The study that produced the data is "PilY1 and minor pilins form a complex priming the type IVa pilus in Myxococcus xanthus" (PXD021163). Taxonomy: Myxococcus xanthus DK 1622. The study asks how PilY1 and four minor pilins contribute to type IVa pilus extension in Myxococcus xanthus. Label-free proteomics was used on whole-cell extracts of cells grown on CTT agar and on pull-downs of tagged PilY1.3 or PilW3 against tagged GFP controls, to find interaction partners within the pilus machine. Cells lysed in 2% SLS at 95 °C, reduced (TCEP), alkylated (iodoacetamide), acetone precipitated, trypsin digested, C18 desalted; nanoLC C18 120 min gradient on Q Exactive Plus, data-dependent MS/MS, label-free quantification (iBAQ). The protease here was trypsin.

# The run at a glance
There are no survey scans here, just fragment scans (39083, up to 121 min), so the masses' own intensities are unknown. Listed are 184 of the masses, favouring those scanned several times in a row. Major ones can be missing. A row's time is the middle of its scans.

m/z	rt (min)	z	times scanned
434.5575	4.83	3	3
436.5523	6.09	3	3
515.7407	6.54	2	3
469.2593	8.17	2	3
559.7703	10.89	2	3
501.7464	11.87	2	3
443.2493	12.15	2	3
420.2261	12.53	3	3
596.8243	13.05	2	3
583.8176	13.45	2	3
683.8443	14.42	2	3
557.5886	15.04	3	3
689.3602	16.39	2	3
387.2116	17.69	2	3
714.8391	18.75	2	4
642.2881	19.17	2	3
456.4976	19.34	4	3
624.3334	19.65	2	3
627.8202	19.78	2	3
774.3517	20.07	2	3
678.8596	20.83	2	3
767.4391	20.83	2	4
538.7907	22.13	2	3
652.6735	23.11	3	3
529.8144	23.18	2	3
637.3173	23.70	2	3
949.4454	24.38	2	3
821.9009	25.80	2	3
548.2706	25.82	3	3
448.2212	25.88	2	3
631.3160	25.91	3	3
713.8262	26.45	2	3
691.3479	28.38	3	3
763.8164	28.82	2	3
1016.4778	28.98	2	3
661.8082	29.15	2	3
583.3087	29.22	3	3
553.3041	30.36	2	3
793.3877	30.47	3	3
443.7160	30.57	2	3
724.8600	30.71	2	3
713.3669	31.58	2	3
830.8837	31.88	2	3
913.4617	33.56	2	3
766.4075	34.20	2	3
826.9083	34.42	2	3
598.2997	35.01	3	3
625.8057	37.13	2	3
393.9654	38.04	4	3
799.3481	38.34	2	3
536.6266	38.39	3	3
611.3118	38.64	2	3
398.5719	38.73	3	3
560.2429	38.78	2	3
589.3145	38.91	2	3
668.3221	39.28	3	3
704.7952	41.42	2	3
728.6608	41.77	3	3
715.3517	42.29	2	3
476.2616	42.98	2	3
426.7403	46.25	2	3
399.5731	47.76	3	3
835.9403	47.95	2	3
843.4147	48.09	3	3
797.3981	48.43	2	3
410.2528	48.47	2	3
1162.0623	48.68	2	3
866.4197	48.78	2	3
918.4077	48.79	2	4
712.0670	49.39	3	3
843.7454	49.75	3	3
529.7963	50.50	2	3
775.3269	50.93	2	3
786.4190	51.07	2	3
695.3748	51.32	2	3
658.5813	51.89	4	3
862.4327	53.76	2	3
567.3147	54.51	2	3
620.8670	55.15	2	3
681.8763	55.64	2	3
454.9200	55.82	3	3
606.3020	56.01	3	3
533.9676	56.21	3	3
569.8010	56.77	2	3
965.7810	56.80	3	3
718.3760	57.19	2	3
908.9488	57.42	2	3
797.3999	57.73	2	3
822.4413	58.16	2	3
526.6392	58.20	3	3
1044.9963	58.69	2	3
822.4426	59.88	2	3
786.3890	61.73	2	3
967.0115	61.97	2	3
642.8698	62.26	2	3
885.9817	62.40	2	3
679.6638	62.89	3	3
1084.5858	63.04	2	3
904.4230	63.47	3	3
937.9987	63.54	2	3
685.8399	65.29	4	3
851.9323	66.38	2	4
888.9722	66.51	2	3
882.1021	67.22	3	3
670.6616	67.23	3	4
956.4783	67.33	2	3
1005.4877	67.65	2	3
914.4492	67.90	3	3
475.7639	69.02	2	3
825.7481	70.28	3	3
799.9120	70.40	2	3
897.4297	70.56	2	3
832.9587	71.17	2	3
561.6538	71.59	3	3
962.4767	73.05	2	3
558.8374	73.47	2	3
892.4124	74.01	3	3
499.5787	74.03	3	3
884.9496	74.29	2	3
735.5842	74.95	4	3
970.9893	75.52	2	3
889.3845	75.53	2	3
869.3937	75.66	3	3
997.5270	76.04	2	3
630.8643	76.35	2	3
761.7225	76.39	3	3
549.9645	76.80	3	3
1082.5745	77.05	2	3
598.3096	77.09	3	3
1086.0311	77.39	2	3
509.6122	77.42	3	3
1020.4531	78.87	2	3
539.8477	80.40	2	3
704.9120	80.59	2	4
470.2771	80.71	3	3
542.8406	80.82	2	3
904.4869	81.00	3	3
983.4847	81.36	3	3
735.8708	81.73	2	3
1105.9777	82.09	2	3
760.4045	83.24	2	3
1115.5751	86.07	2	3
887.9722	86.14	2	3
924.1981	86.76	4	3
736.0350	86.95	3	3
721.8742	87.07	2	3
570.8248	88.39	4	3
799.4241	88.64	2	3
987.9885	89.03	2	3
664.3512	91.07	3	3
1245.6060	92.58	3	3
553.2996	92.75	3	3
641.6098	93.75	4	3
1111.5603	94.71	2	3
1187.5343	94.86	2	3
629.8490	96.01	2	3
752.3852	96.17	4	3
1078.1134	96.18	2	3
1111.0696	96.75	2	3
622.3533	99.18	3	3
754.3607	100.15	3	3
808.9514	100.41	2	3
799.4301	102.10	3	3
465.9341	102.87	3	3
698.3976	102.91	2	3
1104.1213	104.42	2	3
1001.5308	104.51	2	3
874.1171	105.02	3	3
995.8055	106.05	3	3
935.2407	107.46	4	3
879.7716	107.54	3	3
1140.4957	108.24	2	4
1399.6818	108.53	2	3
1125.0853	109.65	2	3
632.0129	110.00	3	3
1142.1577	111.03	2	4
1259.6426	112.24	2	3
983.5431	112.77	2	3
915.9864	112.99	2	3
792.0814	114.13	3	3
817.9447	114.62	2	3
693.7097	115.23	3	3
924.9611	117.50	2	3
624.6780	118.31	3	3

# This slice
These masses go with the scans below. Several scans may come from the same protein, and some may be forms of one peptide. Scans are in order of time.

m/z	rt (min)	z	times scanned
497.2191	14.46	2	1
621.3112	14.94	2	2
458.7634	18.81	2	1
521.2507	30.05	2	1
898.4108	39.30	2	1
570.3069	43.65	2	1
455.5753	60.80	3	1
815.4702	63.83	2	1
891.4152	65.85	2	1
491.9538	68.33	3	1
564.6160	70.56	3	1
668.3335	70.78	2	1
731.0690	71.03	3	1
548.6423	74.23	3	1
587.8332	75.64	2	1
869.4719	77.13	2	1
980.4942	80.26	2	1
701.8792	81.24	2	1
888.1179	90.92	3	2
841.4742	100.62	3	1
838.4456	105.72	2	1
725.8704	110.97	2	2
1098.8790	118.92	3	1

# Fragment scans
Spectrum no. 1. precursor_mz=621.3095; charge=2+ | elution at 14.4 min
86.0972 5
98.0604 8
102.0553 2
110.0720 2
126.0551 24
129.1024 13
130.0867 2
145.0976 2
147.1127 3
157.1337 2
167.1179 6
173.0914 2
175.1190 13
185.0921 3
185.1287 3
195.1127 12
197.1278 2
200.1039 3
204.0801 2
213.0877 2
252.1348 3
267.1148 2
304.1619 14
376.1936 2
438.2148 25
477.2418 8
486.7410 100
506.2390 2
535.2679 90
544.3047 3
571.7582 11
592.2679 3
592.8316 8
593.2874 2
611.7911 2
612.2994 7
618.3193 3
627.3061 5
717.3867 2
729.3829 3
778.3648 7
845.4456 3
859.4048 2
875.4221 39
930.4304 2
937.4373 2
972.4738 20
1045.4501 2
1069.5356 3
Likeliest peptide: ATPPPSVDTSNR (confidence 99%)
Protein: Spermatogenesis-associated protein 20-like TRX domain-containing protein (MXAN_5954, Q1CZT2)
What each peak is: y1 175.12, y3 376.19, y4 477.24, y5 592.27, y7 778.36, y8 875.42, y8++ 438.21, y9 972.47, y9++ 486.74, y10 1069.54, y10++ 535.27, b2 173.09, b3-H2O 252.13, a2 145.10, precursor-H2O++ 612.30, internal PP-CO 167.12, internal PS 185.09, internal PP 195.11

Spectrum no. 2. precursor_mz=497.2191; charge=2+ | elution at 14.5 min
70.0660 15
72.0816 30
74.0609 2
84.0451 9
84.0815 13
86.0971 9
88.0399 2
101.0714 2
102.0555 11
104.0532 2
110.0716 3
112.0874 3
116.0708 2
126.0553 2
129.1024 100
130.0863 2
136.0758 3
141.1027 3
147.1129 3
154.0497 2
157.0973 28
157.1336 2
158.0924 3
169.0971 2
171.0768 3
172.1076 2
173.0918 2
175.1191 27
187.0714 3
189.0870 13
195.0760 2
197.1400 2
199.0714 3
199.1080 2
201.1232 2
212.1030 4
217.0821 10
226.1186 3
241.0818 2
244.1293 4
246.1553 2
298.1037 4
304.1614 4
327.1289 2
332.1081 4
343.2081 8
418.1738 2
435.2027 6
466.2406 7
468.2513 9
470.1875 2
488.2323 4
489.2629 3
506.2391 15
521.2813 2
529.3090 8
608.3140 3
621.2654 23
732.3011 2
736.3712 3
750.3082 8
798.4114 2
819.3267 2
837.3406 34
Likeliest peptide: GVSEDAMER (confidence 99%)
Protein: Spermatogenesis-associated protein 20-like TRX domain-containing protein (MXAN_5954, Q1CZT2)
What each peak is: y1 175.12, y2 304.16, y3 435.20, y4 506.24, y5 621.27, y6 750.31, y7 837.34, b2 157.10, b3 244.13, b8 819.33, y1-NH3 158.09, y3-NH3 418.17, y4-H2O 488.23, y6-H2O 732.30, b3-H2O 226.12, b5-H2O 470.19, a2 129.10, internal DA 187.07, internal SE-CO 189.09, internal SE-H2O 199.07, internal SE 217.08, internal SED 332.11, imm(V) 72.08, imm(E-H2O) 84.05, imm(D) 88.04, imm(E) 102.06, imm(M) 104.05, imm(R-NH3) 112.09

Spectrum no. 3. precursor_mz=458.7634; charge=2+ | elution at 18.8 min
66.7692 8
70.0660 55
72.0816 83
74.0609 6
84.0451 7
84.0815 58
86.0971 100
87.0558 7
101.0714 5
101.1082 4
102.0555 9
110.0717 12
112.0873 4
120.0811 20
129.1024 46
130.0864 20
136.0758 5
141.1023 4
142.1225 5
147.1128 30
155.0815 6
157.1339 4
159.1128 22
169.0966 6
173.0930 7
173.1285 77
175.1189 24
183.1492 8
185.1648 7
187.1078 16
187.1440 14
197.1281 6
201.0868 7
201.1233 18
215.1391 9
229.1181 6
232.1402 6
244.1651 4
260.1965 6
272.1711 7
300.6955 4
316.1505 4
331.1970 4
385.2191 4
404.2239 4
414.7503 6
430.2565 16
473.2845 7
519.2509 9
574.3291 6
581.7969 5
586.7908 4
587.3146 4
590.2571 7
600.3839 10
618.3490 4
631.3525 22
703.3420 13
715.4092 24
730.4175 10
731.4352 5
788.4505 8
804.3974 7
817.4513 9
Likeliest peptide: VSVGTAQVR (confidence 99%)
Protein: Carboxypeptidase regulatory-like domain-containing protein (MXAN_1927, Q1DB02)
What each peak is: y1 175.12, y4 473.28, y5 574.33, y6 631.35, y7 730.42, y8 817.45, b2 187.11, y3-NH3 385.22, b2-H2O 169.10, a2 159.11, imm(V) 72.08, imm(T) 74.06, imm(Q-NH3) 84.05, imm(Q) 101.07, imm(R-NH3) 112.09

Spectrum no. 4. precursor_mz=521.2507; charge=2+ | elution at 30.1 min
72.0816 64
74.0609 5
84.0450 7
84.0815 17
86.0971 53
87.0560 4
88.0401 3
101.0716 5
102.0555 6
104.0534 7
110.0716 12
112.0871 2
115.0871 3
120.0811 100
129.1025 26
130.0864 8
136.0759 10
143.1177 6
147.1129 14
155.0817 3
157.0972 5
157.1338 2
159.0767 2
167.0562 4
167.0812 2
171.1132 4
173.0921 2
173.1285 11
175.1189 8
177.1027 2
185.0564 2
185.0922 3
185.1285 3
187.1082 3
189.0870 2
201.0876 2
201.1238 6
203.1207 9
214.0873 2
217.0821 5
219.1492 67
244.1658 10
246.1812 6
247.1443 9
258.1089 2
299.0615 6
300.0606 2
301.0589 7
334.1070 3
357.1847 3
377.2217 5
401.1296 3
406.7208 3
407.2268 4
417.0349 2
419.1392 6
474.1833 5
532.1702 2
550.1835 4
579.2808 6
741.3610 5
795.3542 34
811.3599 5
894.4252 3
Likeliest peptide: FVSESDMVK (confidence 99%)
Protein: MxaA protein (MXAN_5664, Q1D0M1)
What each peak is: y1 147.11, y2 246.18, y3 377.22, y5 579.28, y7 795.35, y8 894.43, b2 247.14, y1-H2O 129.10, y1-NH3 130.09, a2 219.15, internal VS 187.11, internal SE-CO 189.09, internal SE 217.08, internal SDM 334.11, internal SESD 419.14, imm(V) 72.08, imm(E-H2O) 84.05, imm(K-NH3) 84.08, imm(D) 88.04, imm(E) 102.06, imm(M) 104.05, imm(F) 120.08

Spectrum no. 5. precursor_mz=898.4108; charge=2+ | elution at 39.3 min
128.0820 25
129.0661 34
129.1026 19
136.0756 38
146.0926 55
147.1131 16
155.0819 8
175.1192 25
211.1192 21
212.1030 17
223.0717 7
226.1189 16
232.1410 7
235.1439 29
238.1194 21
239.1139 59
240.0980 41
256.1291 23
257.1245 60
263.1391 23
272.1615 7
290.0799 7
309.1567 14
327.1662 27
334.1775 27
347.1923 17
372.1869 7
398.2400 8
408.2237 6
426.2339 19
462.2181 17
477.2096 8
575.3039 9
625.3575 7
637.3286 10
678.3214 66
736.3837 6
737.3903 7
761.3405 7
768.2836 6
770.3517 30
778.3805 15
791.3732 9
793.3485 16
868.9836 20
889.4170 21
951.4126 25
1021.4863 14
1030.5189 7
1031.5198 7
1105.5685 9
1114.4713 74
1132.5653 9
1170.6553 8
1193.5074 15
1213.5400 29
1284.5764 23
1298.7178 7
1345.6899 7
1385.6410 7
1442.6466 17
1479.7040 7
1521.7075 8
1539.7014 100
Likeliest peptide: QQPGTAVYC[Carbamidomethyl]TDLDAEK (confidence 99%)
Protein: NADP oxidoreductase, coenzyme F420-dependent (MXAN_2180, Q1DAC0)
What each peak is: y1 147.11, y3 347.19, y4 462.22, y5 575.30, y7 791.37, y8 951.41, y9 1114.47, y10 1213.54, y11 1284.58, y13 1442.65, y14 1539.70, y14++ 770.35, b2 257.12, y1-H2O 129.10, y14-H2O++ 761.34, b2-H2O 239.11, b2-NH3 240.10, internal PG 155.08, internal QP 226.12, internal VY-CO 235.14, internal PGT-H2O 238.12, internal PGT 256.13, internal VY 263.14, internal TAV 272.16, internal PGTA 327.17, internal AVY 334.18, internal PGTAV 426.23, imm(Y) 136.08

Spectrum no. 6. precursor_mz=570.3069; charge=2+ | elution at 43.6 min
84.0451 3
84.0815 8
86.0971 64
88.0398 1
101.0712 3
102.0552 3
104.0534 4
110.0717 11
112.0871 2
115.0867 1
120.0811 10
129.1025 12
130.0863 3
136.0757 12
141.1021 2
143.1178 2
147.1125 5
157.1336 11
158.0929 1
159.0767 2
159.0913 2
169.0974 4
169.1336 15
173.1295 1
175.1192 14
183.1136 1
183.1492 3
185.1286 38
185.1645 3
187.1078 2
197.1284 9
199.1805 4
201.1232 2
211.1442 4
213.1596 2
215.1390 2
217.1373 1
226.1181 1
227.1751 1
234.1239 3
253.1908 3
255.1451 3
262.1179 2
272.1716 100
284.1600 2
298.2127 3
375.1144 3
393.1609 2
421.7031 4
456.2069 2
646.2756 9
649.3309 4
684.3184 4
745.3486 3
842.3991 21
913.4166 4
Likeliest peptide: IALPVSGDDPR (confidence 99%)
Protein: NADP oxidoreductase, coenzyme F420-dependent (MXAN_2180, Q1DAC0)
What each peak is: y1 175.12, y2 272.17, y6 646.28, y7 745.35, y8 842.40, y8++ 421.70, b2 185.13, b3 298.21, y1-NH3 158.09, y2-NH3 255.15, a2 157.13, internal VS-H2O 169.10, internal PV-CO 169.13, internal LP-CO 183.15, internal VS 187.11, internal PV 197.13, internal LP 211.14, internal PVS 284.16, internal SGDD 375.11, internal PVSGD 456.21, imm(L/I) 86.10, imm(D) 88.04, imm(R-NH3) 112.09

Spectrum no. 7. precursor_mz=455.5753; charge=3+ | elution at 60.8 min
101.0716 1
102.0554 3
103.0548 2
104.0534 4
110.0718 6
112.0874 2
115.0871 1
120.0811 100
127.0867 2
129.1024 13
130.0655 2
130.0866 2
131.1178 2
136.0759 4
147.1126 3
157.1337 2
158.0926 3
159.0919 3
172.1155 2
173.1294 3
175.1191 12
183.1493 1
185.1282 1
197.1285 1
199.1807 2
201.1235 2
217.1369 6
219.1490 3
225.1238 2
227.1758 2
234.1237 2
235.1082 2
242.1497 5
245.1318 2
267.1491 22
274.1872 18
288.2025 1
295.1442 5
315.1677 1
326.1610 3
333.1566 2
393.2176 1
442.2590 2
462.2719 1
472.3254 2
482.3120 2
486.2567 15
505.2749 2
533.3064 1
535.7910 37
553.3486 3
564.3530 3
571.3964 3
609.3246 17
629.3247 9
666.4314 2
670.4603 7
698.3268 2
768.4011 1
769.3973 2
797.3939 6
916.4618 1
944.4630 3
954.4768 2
Likeliest peptide: FFVWRPEEVR (confidence 99%)
Protein: Spermatogenesis-associated protein 20-like TRX domain-containing protein (MXAN_5954, Q1CZT2)
What each peak is: y1 175.12, y2 274.19, y5 629.32, y5++ 315.17, y6++ 393.22, y7++ 486.26, y8++ 535.79, y9++ 609.32, b2 295.14, y1-NH3 158.09, y6-NH3 768.40, y7-NH3 954.48, a2 267.15, internal VWR 442.26, imm(E) 102.06, imm(R-NH3) 112.09, imm(F) 120.08, imm(W) 159.09

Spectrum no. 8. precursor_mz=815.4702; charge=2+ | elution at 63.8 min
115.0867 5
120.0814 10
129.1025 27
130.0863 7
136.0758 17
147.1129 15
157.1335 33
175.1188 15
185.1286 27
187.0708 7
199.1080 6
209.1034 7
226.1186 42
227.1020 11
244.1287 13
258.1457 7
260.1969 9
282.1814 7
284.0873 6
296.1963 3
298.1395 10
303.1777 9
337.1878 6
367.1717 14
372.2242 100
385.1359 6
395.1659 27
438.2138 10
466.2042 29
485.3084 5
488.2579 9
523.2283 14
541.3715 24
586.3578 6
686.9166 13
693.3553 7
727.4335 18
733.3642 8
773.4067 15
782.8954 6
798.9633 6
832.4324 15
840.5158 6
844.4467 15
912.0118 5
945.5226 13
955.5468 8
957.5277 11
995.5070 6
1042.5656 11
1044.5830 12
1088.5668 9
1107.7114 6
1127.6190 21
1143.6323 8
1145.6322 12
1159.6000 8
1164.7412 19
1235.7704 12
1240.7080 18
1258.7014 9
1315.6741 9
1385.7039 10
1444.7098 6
Likeliest peptide: DAAHAGPIVIVTIPQK (confidence 99%)
Protein: NADP oxidoreductase, coenzyme F420-dependent (MXAN_2180, Q1DAC0)
What each peak is: y1 147.11, y3 372.22, y4 485.31, y5 586.36, y10 1107.71, y11 1164.74, y12 1235.77, y13++ 686.92, b2 187.07, b4 395.17, b5 466.20, b6 523.23, b8 733.36, b9 832.43, b10 945.52, b11 1044.58, b12 1145.63, b13 1258.70, y1-H2O 129.10, y1-NH3 130.09, y2-NH3 258.15, b12-H2O 1127.62, b13-H2O 1240.71, a4 367.17, internal AH 209.10, internal PQ 226.12

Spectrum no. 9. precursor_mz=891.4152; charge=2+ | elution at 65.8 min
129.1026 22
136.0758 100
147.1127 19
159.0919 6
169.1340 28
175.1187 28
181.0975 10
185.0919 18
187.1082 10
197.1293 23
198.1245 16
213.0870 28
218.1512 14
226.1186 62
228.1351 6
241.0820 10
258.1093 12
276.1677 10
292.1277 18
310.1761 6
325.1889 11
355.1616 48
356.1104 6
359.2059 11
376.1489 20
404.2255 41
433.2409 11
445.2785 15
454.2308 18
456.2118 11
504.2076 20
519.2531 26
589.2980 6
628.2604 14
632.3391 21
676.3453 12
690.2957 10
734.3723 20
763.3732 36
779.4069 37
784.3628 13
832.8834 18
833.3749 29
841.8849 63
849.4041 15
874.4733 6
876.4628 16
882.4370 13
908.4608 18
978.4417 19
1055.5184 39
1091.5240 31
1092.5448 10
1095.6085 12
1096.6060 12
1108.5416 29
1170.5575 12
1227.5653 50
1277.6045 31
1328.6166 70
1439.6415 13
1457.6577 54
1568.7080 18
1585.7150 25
Likeliest peptide: VPQETGDFEFLDQTR (confidence 90%)
Protein: MxaA protein (MXAN_5664, Q1D0M1)
What each peak is: y1 175.12, y2 276.17, y3 404.23, y4 519.25, y5 632.34, y6 779.41, y8 1055.52, y9 1170.56, y10 1227.57, y11 1328.62, y12 1457.66, y13 1585.72, y14++ 841.88, b2 197.13, b3 325.19, b4 454.23, y12-H2O 1439.64, y13-H2O++ 784.36, y14-H2O++ 832.88, y14-NH3++ 833.37, a2 169.13, internal PQ-CO 198.12, internal PQ 226.12, internal QE 258.11, internal PQE 355.16, internal PQET 456.21, internal PQETGD 628.26
Probably mixed in: DPYQWLEDSSDAQVK/2 at m/z 890.91, with y1 147.11, b2 213.09, b3 376.15, y4 445.28, b4 504.21, y7 734.37, y9 978.44, y10 1091.52, y11 1277.60

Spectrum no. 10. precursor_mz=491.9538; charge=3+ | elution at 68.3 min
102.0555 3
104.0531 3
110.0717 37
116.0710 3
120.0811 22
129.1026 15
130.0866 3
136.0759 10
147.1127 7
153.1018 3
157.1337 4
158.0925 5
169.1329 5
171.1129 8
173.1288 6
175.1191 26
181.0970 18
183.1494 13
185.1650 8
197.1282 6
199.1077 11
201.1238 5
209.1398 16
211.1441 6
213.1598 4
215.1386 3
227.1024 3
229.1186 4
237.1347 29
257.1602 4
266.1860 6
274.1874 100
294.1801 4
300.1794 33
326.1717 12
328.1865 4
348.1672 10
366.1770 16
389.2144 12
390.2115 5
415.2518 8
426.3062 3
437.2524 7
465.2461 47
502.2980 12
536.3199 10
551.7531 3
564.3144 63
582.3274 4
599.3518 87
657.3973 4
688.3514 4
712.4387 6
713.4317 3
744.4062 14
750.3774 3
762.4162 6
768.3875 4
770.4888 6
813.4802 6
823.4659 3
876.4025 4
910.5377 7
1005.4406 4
Likeliest peptide: HVEVVPTLPLDVR (confidence 99%)
Protein: MxaA protein (MXAN_5664, Q1D0M1)
What each peak is: y1 175.12, y2 274.19, y3 389.21, y4 502.30, y5 599.35, y5++ 300.18, y6 712.44, y7 813.48, y8 910.54, b2 237.13, b3 366.18, b4 465.25, b5 564.31, b7 762.42, y1-NH3 158.09, y2-NH3 257.16, y5-NH3 582.33, b3-H2O 348.17, b7-H2O 744.41, a2 209.14, a4 437.25, a5 536.32, internal VP-CO 169.13, internal PT-CO 171.11, internal PT-H2O 181.10, internal LP-CO 183.15, internal VP 197.13, internal PT 199.11, internal VE-CO 201.12, internal LP 211.14, internal TL 215.14, internal VE 229.12, internal PLD 326.17, internal VEV 328.19, imm(E) 102.06, imm(H) 110.07

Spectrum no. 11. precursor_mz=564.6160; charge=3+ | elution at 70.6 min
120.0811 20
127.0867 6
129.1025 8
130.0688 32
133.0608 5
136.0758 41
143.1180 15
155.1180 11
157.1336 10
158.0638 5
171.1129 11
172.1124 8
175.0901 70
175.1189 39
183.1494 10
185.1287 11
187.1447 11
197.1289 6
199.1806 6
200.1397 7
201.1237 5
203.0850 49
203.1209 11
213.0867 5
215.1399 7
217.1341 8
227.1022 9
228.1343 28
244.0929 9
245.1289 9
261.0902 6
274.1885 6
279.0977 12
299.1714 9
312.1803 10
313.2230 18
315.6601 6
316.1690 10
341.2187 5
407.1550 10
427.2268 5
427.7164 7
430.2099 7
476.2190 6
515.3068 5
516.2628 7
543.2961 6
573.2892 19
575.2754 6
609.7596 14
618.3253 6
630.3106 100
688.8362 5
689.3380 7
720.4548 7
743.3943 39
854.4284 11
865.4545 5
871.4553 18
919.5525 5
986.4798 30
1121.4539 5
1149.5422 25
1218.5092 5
Likeliest peptide: MALGGIYDQLGGGFHR (confidence 99%)
Protein: Spermatogenesis-associated protein 20-like TRX domain-containing protein (MXAN_5954, Q1CZT2)
What each peak is: y1 175.12, y2 312.18, y4 516.26, y5 573.29, y6 630.31, y6++ 315.66, y7 743.39, y8 871.46, y9 986.48, y10 1149.54, y10++ 575.28, y13++ 688.84, b2 203.09, b3 316.17, b5 430.21, b6 543.30, y8-NH3 854.43, y8-NH3++ 427.72, a2 175.09, internal LG-CO 143.12, internal AL-CO 157.13, internal LG 171.11, internal AL 185.13, internal LGG 228.13, internal DQ 244.09, internal YD 279.10, internal QLG 299.17, internal LGGI 341.22, internal YDQ 407.16, imm(F) 120.08, imm(Y) 136.08, y13++ isotope 689.34

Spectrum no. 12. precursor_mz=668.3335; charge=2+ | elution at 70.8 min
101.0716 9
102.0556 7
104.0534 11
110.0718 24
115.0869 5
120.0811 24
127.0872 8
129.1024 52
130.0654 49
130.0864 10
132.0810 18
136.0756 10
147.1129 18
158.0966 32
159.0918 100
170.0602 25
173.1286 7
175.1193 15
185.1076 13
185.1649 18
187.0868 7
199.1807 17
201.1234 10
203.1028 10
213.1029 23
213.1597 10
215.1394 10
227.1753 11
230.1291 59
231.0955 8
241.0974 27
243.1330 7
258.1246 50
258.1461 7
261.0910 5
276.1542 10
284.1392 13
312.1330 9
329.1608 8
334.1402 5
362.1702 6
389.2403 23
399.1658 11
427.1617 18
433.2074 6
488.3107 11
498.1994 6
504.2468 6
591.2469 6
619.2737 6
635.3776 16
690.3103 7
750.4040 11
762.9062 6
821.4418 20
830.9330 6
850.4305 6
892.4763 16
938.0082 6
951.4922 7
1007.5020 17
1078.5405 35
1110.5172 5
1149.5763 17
Likeliest peptide: WAADAADFVLEK (confidence 99%)
Protein: Spermatogenesis-associated protein 20-like TRX domain-containing protein (MXAN_5954, Q1CZT2)
What each peak is: y1 147.11, y2 276.15, y3 389.24, y4 488.31, y5 635.38, y6 750.40, y7 821.44, y8 892.48, y9 1007.50, y10 1078.54, y11 1149.58, b2 258.12, b3 329.16, y1-H2O 129.10, y1-NH3 130.09, y2-H2O 258.15, a2 230.13, internal VL-CO 185.16, internal VL 213.16, internal LE-CO 215.14, internal LE 243.13, internal ADF 334.14, internal DFV 362.17, internal ADFV 433.21, imm(E) 102.06, imm(F) 120.08, imm(W) 159.09

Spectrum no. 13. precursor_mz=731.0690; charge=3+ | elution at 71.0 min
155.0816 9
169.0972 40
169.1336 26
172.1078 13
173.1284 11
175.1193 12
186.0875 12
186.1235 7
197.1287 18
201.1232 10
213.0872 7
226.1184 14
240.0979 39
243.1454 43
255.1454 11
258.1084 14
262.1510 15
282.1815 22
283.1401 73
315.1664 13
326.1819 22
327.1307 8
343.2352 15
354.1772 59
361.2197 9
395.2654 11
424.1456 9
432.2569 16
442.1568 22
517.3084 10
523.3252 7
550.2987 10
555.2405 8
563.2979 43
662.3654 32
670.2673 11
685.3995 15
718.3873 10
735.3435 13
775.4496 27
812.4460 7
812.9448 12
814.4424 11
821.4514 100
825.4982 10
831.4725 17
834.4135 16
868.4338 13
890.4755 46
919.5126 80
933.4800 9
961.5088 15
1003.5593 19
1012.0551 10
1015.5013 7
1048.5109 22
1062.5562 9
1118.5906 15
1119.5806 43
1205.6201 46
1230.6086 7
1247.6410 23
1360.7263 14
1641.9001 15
Likeliest peptide: APGQPVPALLQGTFEGREPVK (confidence 99%)
Protein: Spermatogenesis-associated protein 20-like TRX domain-containing protein (MXAN_5954, Q1CZT2)
What each peak is: y3 343.24, y6 685.40, y7 814.44, y8 961.51, y9 1062.56, y10 1119.58, y11 1247.64, y12 1360.73, y15 1641.90, y15++ 821.45, y17++ 919.51, y19++ 1012.06, b2 169.10, b3 226.12, b4 354.18, b6 550.30, b8 718.39, b9 831.47, y11-NH3 1230.61, y15-H2O++ 812.45, y15-NH3++ 812.94, a4 326.18, internal PAL 282.18, internal PGQ 283.14, internal PALL 395.27, internal PALLQ 523.33
Probably mixed in: EQSDLDLVMAVSR/2 at m/z 731.86, with y1 175.12, b2 258.11, y2 262.15, y3 361.22, y4 432.26, y5 563.30, y6 662.37, y7 775.45, y8 890.48, y9 1003.56, y10 1118.59, y11 1205.62

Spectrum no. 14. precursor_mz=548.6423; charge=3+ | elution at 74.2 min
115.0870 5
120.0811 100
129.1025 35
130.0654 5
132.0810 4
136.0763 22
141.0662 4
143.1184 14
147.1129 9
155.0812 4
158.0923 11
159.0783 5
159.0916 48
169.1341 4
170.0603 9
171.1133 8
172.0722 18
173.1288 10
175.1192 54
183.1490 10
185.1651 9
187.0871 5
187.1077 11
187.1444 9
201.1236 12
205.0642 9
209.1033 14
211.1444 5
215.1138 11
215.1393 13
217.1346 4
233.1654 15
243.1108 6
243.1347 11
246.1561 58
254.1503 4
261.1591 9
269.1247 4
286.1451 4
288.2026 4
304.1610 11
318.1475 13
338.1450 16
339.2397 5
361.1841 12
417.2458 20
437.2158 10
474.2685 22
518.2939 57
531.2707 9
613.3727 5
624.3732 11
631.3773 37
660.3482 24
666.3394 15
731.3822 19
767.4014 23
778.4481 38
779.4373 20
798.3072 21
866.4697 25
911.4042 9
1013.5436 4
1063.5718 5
Likeliest peptide: GGGAPLKDAVFLTLER (confidence 99%)
Protein: Spermatogenesis-associated protein 20-like TRX domain-containing protein (MXAN_5954, Q1CZT2)
What each peak is: y1 175.12, y2 304.16, y3 417.25, y4 518.29, y5 631.38, y6 778.45, y9 1063.57, b3 172.07, b4 243.11, b9 767.40, b10 866.47, b11 1013.54, y1-NH3 158.09, y5-H2O 613.37, a4 215.11, internal AV-CO 143.12, internal AV 171.11, internal PL-CO 183.15, internal LT-CO 187.14, internal PL 211.14, internal LT 215.14, internal FL-CO 233.17, internal LE 243.13, internal FL 261.16, internal PLK 339.24, internal PLKDAV 624.37, imm(F) 120.08

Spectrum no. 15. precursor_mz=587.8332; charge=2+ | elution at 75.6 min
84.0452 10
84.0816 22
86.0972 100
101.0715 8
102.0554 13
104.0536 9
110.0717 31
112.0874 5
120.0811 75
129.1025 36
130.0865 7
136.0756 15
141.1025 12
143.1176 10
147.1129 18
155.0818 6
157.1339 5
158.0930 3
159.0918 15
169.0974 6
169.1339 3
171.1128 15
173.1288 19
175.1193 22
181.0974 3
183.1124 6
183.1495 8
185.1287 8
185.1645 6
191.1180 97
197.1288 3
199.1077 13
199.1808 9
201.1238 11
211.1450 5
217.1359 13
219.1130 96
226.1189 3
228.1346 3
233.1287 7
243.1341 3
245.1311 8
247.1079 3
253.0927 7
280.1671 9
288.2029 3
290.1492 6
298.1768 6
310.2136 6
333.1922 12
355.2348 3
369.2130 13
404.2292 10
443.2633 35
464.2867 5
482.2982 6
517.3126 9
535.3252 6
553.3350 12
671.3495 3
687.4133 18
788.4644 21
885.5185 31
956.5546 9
Likeliest peptide: AFAPTVALAWK (confidence 99%)
Protein: Spermatogenesis-associated protein 20-like TRX domain-containing protein (MXAN_5954, Q1CZT2)
What each peak is: y1 147.11, y2 333.19, y3 404.23, y4 517.31, y6 687.41, y7 788.46, y8 885.52, y8++ 443.26, y9 956.55, b2 219.11, b3 290.15, y1-H2O 129.10, y1-NH3 130.09, a2 191.12, internal AP-CO 141.10, internal VA-CO 143.12, internal AL-CO 157.13, internal AP 169.10, internal VA 171.11, internal TV-CO 173.13, internal PT-H2O 181.10, internal TV-H2O 183.11, internal AL 185.13, internal PT 199.11, internal TV 201.12, internal PTV-H2O 280.17, internal PTV 298.18, internal VALA 355.23, internal APTV 369.21, internal PTVAL 482.30, internal PTVALA 553.34, imm(K-NH3) 84.08, imm(L/I) 86.10, imm(F) 120.08, imm(W) 159.09

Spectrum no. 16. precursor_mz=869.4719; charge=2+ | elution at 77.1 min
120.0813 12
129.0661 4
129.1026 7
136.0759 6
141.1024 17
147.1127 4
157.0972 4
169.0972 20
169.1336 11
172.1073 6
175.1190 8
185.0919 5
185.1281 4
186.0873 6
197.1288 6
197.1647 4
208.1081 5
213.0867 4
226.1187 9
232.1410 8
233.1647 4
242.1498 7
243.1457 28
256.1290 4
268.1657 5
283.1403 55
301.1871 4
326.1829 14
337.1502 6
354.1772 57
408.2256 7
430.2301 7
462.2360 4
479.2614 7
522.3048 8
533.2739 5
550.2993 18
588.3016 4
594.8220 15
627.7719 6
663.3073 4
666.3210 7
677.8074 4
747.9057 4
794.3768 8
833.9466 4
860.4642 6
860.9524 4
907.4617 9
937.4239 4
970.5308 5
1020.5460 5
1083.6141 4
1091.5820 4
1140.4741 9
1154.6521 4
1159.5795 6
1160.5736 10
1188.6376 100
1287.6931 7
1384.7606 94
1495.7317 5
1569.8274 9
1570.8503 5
Relative to scan 13, this peptide measures about 453.26 Da lighter. The peaks in common include scan 13's b2, b3, b4 and b6. Moved by the same mass: that scan's y6 to 232.14 (y2 here), y10 to 666.32 (y6 here), y11 to 794.38 (y7 here), y12 to 907.46 (y8 here), y15 to 1188.64 (y11 here).
Likeliest peptide: APGQPVPALLQGTFEGR (confidence 99%)
Protein: Spermatogenesis-associated protein 20-like TRX domain-containing protein (MXAN_5954, Q1CZT2)
What each peak is: y1 175.12, y2 232.14, y6 666.32, y7 794.38, y8 907.46, y9 1020.55, y10 1091.58, y11 1188.64, y11++ 594.82, y12 1287.69, y13 1384.76, y15 1569.83, y16++ 833.95, b2 169.10, b3 226.12, b4 354.18, b6 550.30, y14-H2O++ 747.91, b3-H2O 208.11, b4-NH3 337.15, b6-NH3 533.27, a2 141.10, a4 326.18, a6 522.30, precursor-H2O++ 860.46, precursor-NH3++ 860.95, internal PV-CO 169.13, internal AL 185.13, internal GQ 186.09, internal PV 197.13, internal LQ 242.15, internal VPA 268.17, internal PGQ 283.14, internal PGQPV 479.26, imm(F) 120.08

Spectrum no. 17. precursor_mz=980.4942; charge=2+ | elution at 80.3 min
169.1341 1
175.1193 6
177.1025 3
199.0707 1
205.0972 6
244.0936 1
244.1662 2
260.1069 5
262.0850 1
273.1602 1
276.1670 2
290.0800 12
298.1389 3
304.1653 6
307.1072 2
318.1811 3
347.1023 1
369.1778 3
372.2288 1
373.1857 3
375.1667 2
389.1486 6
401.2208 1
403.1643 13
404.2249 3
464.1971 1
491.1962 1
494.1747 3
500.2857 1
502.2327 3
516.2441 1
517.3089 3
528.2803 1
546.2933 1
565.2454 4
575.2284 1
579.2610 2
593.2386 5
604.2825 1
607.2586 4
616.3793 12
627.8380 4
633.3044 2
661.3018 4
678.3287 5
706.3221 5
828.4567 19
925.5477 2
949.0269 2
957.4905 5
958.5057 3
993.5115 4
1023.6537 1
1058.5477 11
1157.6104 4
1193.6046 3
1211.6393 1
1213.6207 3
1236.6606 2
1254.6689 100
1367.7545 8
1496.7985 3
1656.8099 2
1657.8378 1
Likeliest peptide: GFVC[Carbamidomethyl]ELPVTEPDVLTQR (confidence 99%)
Protein: Spermatogenesis-associated protein 20-like TRX domain-containing protein (MXAN_5954, Q1CZT2)
What each peak is: y1 175.12, y3 404.22, y4 517.31, y5 616.38, y7 828.46, y9 1058.55, y10 1157.61, y11 1254.67, y11++ 627.84, y12 1367.75, y13 1496.80, b2 205.10, b3 304.17, b4 464.20, b5 593.24, b6 706.32, y4-NH3 500.29, y11-H2O 1236.66, b5-H2O 575.23, a2 177.10, a3 276.17, a5 565.25, a6 678.33, internal VC[Carbamidomethyl] 260.11, internal C[Carbamidomethyl]E-CO 262.09, internal C[Carbamidomethyl]E 290.08, internal VC[Carbamidomethyl]E 389.15, internal C[Carbamidomethyl]EL 403.16, internal VC[Carbamidomethyl]EL 502.23

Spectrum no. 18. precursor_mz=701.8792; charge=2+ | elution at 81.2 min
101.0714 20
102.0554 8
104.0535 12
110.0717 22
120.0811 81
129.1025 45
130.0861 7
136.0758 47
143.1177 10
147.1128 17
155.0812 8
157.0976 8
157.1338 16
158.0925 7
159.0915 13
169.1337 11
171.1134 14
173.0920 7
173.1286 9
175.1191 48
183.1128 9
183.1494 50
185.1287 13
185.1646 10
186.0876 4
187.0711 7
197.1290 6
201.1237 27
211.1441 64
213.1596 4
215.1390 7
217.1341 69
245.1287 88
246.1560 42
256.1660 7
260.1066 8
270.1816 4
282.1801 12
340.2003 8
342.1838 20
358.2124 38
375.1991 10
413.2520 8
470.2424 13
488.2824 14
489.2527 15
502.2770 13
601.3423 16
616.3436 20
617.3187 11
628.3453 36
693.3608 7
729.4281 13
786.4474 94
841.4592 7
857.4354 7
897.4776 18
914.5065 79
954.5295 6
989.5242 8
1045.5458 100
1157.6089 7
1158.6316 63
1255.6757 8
Likeliest peptide: FPLMQGLQLEAR (confidence 99%)
Protein: Carboxypeptidase regulatory-like domain-containing protein (MXAN_1927, Q1DB02)
What each peak is: y1 175.12, y2 246.16, y3 375.20, y4 488.28, y5 616.34, y6 729.43, y7 786.45, y8 914.51, y9 1045.55, y10 1158.63, y11 1255.68, y11++ 628.35, b2 245.13, b3 358.21, b4 489.25, b10 1157.61, y1-NH3 158.09, b3-H2O 340.20, a2 217.13, precursor-NH3++ 693.36, internal GL-CO 143.12, internal GL 171.11, internal PL-CO 183.15, internal QG 186.09, internal PL 211.14, internal MQ 260.11, internal PLM 342.18, internal PLMQ 470.24, imm(Q) 101.07, imm(E) 102.06, imm(M) 104.05, imm(F) 120.08

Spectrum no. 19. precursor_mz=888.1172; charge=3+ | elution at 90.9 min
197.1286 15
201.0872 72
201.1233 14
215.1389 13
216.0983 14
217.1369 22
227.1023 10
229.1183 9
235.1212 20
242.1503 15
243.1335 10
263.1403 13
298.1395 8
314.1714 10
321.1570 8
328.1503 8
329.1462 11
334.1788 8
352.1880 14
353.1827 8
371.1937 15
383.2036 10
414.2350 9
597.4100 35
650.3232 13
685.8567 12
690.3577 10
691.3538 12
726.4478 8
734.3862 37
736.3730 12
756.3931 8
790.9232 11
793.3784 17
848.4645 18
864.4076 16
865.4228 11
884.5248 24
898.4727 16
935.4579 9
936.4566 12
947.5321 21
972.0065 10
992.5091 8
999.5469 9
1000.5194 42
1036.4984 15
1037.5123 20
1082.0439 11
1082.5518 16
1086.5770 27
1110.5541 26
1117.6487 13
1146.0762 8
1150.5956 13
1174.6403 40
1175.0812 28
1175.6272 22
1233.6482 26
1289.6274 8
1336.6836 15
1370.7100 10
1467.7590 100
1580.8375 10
Likeliest peptide: AELGAGYGFSQLPHFSDSAEPVLLR at M+1 (confidence 99%)
Protein: Carboxypeptidase regulatory-like domain-containing protein (MXAN_1927, Q1DB02)
What each peak is: y5 597.41, y6 726.45, y8 884.52, y9 999.55, y10 1086.58, y11 1233.65, y12 1370.71, y12++ 685.86, y13 1467.76, y13++ 734.39, y14 1580.84, y14++ 790.92, y16++ 898.47, y17++ 972.01, y18++ 1000.52, y19++ 1082.04, y20++ 1110.55, y21++ 1146.08, b2 201.09, b3 314.17, b4 371.19, b4-H2O 353.18, internal PV 197.13, internal EL-CO 215.14, internal SQ 216.10, internal EP 227.10, internal PH 235.12, internal QL 242.15, internal EL 243.13, internal AEP 298.14, y19++ isotope 1082.55

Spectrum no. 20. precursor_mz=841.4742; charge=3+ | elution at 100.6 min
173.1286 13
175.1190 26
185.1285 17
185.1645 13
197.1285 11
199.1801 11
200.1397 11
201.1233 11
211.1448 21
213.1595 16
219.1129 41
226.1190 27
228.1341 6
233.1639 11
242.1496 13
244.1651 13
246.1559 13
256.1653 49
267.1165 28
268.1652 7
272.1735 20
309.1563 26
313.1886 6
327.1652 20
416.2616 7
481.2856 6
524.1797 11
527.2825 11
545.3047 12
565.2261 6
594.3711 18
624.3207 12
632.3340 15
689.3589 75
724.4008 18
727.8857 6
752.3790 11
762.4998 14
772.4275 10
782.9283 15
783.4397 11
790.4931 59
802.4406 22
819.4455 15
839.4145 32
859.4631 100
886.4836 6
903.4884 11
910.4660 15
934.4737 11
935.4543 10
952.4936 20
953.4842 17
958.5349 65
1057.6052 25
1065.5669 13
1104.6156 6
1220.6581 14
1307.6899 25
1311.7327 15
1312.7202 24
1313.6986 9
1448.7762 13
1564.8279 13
Likeliest peptide: GRPAVLPVPQTVSYVVGLGSEAVAR (confidence 99%)
Protein: Oxidoreductase, short chain dehydrogenase/reductase family (MXAN_3746, Q1D5Z5)
What each peak is: y1 175.12, y2 246.16, y4 416.26, y5 545.30, y6 632.33, y7 689.36, y8 802.44, y9 859.46, y10 958.53, y11 1057.61, y12 1220.66, y13 1307.69, b5 481.29, b6 594.37, b8 790.49, b14-NH3 1448.78, b14-H2O++ 724.40, a8 762.50, internal TV-CO 173.13, internal VL-CO 185.16, internal PV 197.13, internal TV 201.12, internal LP 211.14, internal VL 213.16, internal PQ 226.12, internal GLG 228.13, internal AVA 242.15, internal VVG 256.17, internal PAV 268.17, internal PQT-H2O 309.16, internal PQT 327.17

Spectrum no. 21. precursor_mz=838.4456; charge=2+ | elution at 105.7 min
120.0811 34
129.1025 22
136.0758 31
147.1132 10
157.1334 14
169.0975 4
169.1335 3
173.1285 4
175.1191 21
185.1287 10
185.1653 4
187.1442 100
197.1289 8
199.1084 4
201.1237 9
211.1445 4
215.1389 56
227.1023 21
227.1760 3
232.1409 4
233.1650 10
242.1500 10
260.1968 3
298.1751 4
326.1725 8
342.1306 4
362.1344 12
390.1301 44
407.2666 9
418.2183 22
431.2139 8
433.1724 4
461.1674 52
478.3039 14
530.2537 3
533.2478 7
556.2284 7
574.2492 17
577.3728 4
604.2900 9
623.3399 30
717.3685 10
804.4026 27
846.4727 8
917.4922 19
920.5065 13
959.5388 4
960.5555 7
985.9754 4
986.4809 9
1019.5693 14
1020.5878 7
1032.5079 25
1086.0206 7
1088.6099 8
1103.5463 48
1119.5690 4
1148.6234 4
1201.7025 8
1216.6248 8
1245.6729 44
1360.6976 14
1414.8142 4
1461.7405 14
Likeliest peptide: TLTDPEVDDLVAFLK (confidence 99%)
Protein: Cytochrome c peroxidase (MXAN_5562, Q1D0X2)
What each peak is: y1 147.11, y2 260.20, y3 407.27, y4 478.30, y5 577.37, y8 920.51, y9 1019.57, y10 1148.62, y11 1245.67, y11++ 623.34, y12 1360.70, y13 1461.74, b2 215.14, b4 431.21, y1-H2O 129.10, b2-H2O 197.13, b3-H2O 298.18, a2 187.14, internal PEV 326.17, internal DPE 342.13, internal PEVDD 556.23, imm(F) 120.08

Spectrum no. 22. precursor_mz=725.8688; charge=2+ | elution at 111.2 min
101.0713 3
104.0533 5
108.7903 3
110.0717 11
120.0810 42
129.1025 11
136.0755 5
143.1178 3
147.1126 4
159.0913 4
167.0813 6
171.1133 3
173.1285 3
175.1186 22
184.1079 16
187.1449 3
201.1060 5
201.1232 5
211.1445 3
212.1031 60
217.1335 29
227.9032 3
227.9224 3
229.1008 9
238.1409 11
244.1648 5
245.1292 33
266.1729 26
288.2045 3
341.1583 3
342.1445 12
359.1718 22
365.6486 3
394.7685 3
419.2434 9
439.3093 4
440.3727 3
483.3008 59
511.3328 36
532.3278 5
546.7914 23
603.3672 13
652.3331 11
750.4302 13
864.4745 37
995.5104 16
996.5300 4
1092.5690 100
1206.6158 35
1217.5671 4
Likeliest peptide: FPNPMNFALMLR (confidence 99%)
Protein: Spermatogenesis-associated protein 20-like TRX domain-containing protein (MXAN_5954, Q1CZT2)
What each peak is: y1 175.12, y2 288.20, y3 419.24, y4 532.33, y5 603.37, y6 750.43, y7 864.47, y8 995.51, y9 1092.57, y9++ 546.79, y10 1206.62, y11++ 652.33, b2 245.13, b3 359.17, b3-H2O 341.16, b3-NH3 342.14, a2 217.13, internal PN-CO 184.11, internal PM-CO 201.11, internal PN 212.10, internal PM 229.10, imm(M) 104.05, imm(F) 120.08

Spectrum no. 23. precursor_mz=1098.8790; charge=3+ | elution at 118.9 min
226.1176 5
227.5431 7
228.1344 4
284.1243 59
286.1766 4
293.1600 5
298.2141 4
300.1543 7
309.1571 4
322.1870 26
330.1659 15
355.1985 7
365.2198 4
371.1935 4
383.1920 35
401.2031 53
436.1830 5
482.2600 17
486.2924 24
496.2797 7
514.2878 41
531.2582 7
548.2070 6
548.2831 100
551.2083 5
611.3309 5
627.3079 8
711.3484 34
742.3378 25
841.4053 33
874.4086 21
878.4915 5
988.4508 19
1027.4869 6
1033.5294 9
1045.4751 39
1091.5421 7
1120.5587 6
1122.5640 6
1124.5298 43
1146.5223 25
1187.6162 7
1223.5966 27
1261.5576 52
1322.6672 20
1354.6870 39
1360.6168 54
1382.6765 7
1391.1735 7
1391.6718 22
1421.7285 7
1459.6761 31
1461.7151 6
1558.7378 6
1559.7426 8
Likeliest peptide: AITDLPPGLFDDVPADVVVVDTGNYYPEFR (confidence 99%)
Protein: NADP oxidoreductase, coenzyme F420-dependent (MXAN_2180, Q1DAC0)
What each peak is: y2 322.19, y3++ 226.12, y4 548.28, y5 711.35, y6 874.41, y7 988.45, y8 1045.48, y9 1146.52, y10 1261.56, y11 1360.62, y12 1459.68, y13 1558.74, y25++ 1391.17, b3 286.18, b4 401.20, b5 514.29, b9 878.49, b13 1354.69, y4-NH3 531.26, b4-H2O 383.19, b5-H2O 496.28, a5 486.29, internal PAD 284.12, internal VVV 298.21, internal ITD 330.17, internal LPPG 365.22, internal TGNY 436.18, internal PADVV 482.26, y25++ isotope 1391.67, y13 isotope 1559.74

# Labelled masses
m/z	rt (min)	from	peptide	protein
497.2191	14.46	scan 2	GVSEDAMER	Spermatogenesis-associated protein 20-like TRX domain-containing protein (Q1CZT2)
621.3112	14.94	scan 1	ATPPPSVDTSNR	Spermatogenesis-associated protein 20-like TRX domain-containing protein (Q1CZT2)
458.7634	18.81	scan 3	VSVGTAQVR	Carboxypeptidase regulatory-like domain-containing protein (Q1DB02)
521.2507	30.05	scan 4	FVSESDMVK	MxaA protein (Q1D0M1)
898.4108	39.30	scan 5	QQPGTAVYC[Carbamidomethyl]TDLDAEK	NADP oxidoreductase, coenzyme F420-dependent (Q1DAC0)
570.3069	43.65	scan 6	IALPVSGDDPR	NADP oxidoreductase, coenzyme F420-dependent (Q1DAC0)
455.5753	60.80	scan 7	FFVWRPEEVR	Spermatogenesis-associated protein 20-like TRX domain-containing protein (Q1CZT2)
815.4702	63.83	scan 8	DAAHAGPIVIVTIPQK	NADP oxidoreductase, coenzyme F420-dependent (Q1DAC0)
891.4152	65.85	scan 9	VPQETGDFEFLDQTR	MxaA protein (Q1D0M1)
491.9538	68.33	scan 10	HVEVVPTLPLDVR	MxaA protein (Q1D0M1)
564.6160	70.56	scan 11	MALGGIYDQLGGGFHR	Spermatogenesis-associated protein 20-like TRX domain-containing protein (Q1CZT2)
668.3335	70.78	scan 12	WAADAADFVLEK	Spermatogenesis-associated protein 20-like TRX domain-containing protein (Q1CZT2)
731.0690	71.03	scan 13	APGQPVPALLQGTFEGREPVK	Spermatogenesis-associated protein 20-like TRX domain-containing protein (Q1CZT2)
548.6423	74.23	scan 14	GGGAPLKDAVFLTLER	Spermatogenesis-associated protein 20-like TRX domain-containing protein (Q1CZT2)
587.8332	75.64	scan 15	AFAPTVALAWK	Spermatogenesis-associated protein 20-like TRX domain-containing protein (Q1CZT2)
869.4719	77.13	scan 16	APGQPVPALLQGTFEGR	Spermatogenesis-associated protein 20-like TRX domain-containing protein (Q1CZT2)
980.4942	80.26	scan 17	GFVC[Carbamidomethyl]ELPVTEPDVLTQR	Spermatogenesis-associated protein 20-like TRX domain-containing protein (Q1CZT2)
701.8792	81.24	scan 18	FPLMQGLQLEAR	Carboxypeptidase regulatory-like domain-containing protein (Q1DB02)
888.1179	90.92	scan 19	AELGAGYGFSQLPHFSDSAEPVLLR at M+1	Carboxypeptidase regulatory-like domain-containing protein (Q1DB02)
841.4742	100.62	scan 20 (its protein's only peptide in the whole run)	GRPAVLPVPQTVSYVVGLGSEAVAR	Oxidoreductase, short chain dehydrogenase/reductase family (Q1D5Z5) (rests on one peptide)
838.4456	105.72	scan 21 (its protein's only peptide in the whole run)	TLTDPEVDDLVAFLK	Cytochrome c peroxidase (Q1D0X2) (rests on one peptide)
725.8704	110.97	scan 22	FPNPMNFALMLR	Spermatogenesis-associated protein 20-like TRX domain-containing protein (Q1CZT2)
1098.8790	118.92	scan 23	AITDLPPGLFDDVPADVVVVDTGNYYPEFR	NADP oxidoreductase, coenzyme F420-dependent (Q1DAC0)

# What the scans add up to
- Scans 1, 2, 7, 11, 12, 13, 14, 15, 16, 17 and 22: 11 peptides of Spermatogenesis-associated protein 20-like TRX domain-containing protein (MXAN_5954, Q1CZT2). These scans cover residues 2-13, 216-227, 232-263, 338-347, 391-399, 451-462, 632-663 and 673-689 of its 696 residues.
- Scans 3, 18 and 19: 3 peptides of Carboxypeptidase regulatory-like domain-containing protein (MXAN_1927, Q1DB02). These scans cover residues 157-181, 195-206 and 403-411 of its 548 residues.
- Scans 4, 9 and 10: 3 peptides of MxaA protein (MXAN_5664, Q1D0M1). These scans cover residues 78-92, 202-214 and 284-292 of its 336 residues.
- Scans 5, 6, 8 and 23: 4 peptides of NADP oxidoreductase, coenzyme F420-dependent (MXAN_2180, Q1DAC0). These scans cover residues 53-98, 148-158 and 186-201 of its 231 residues.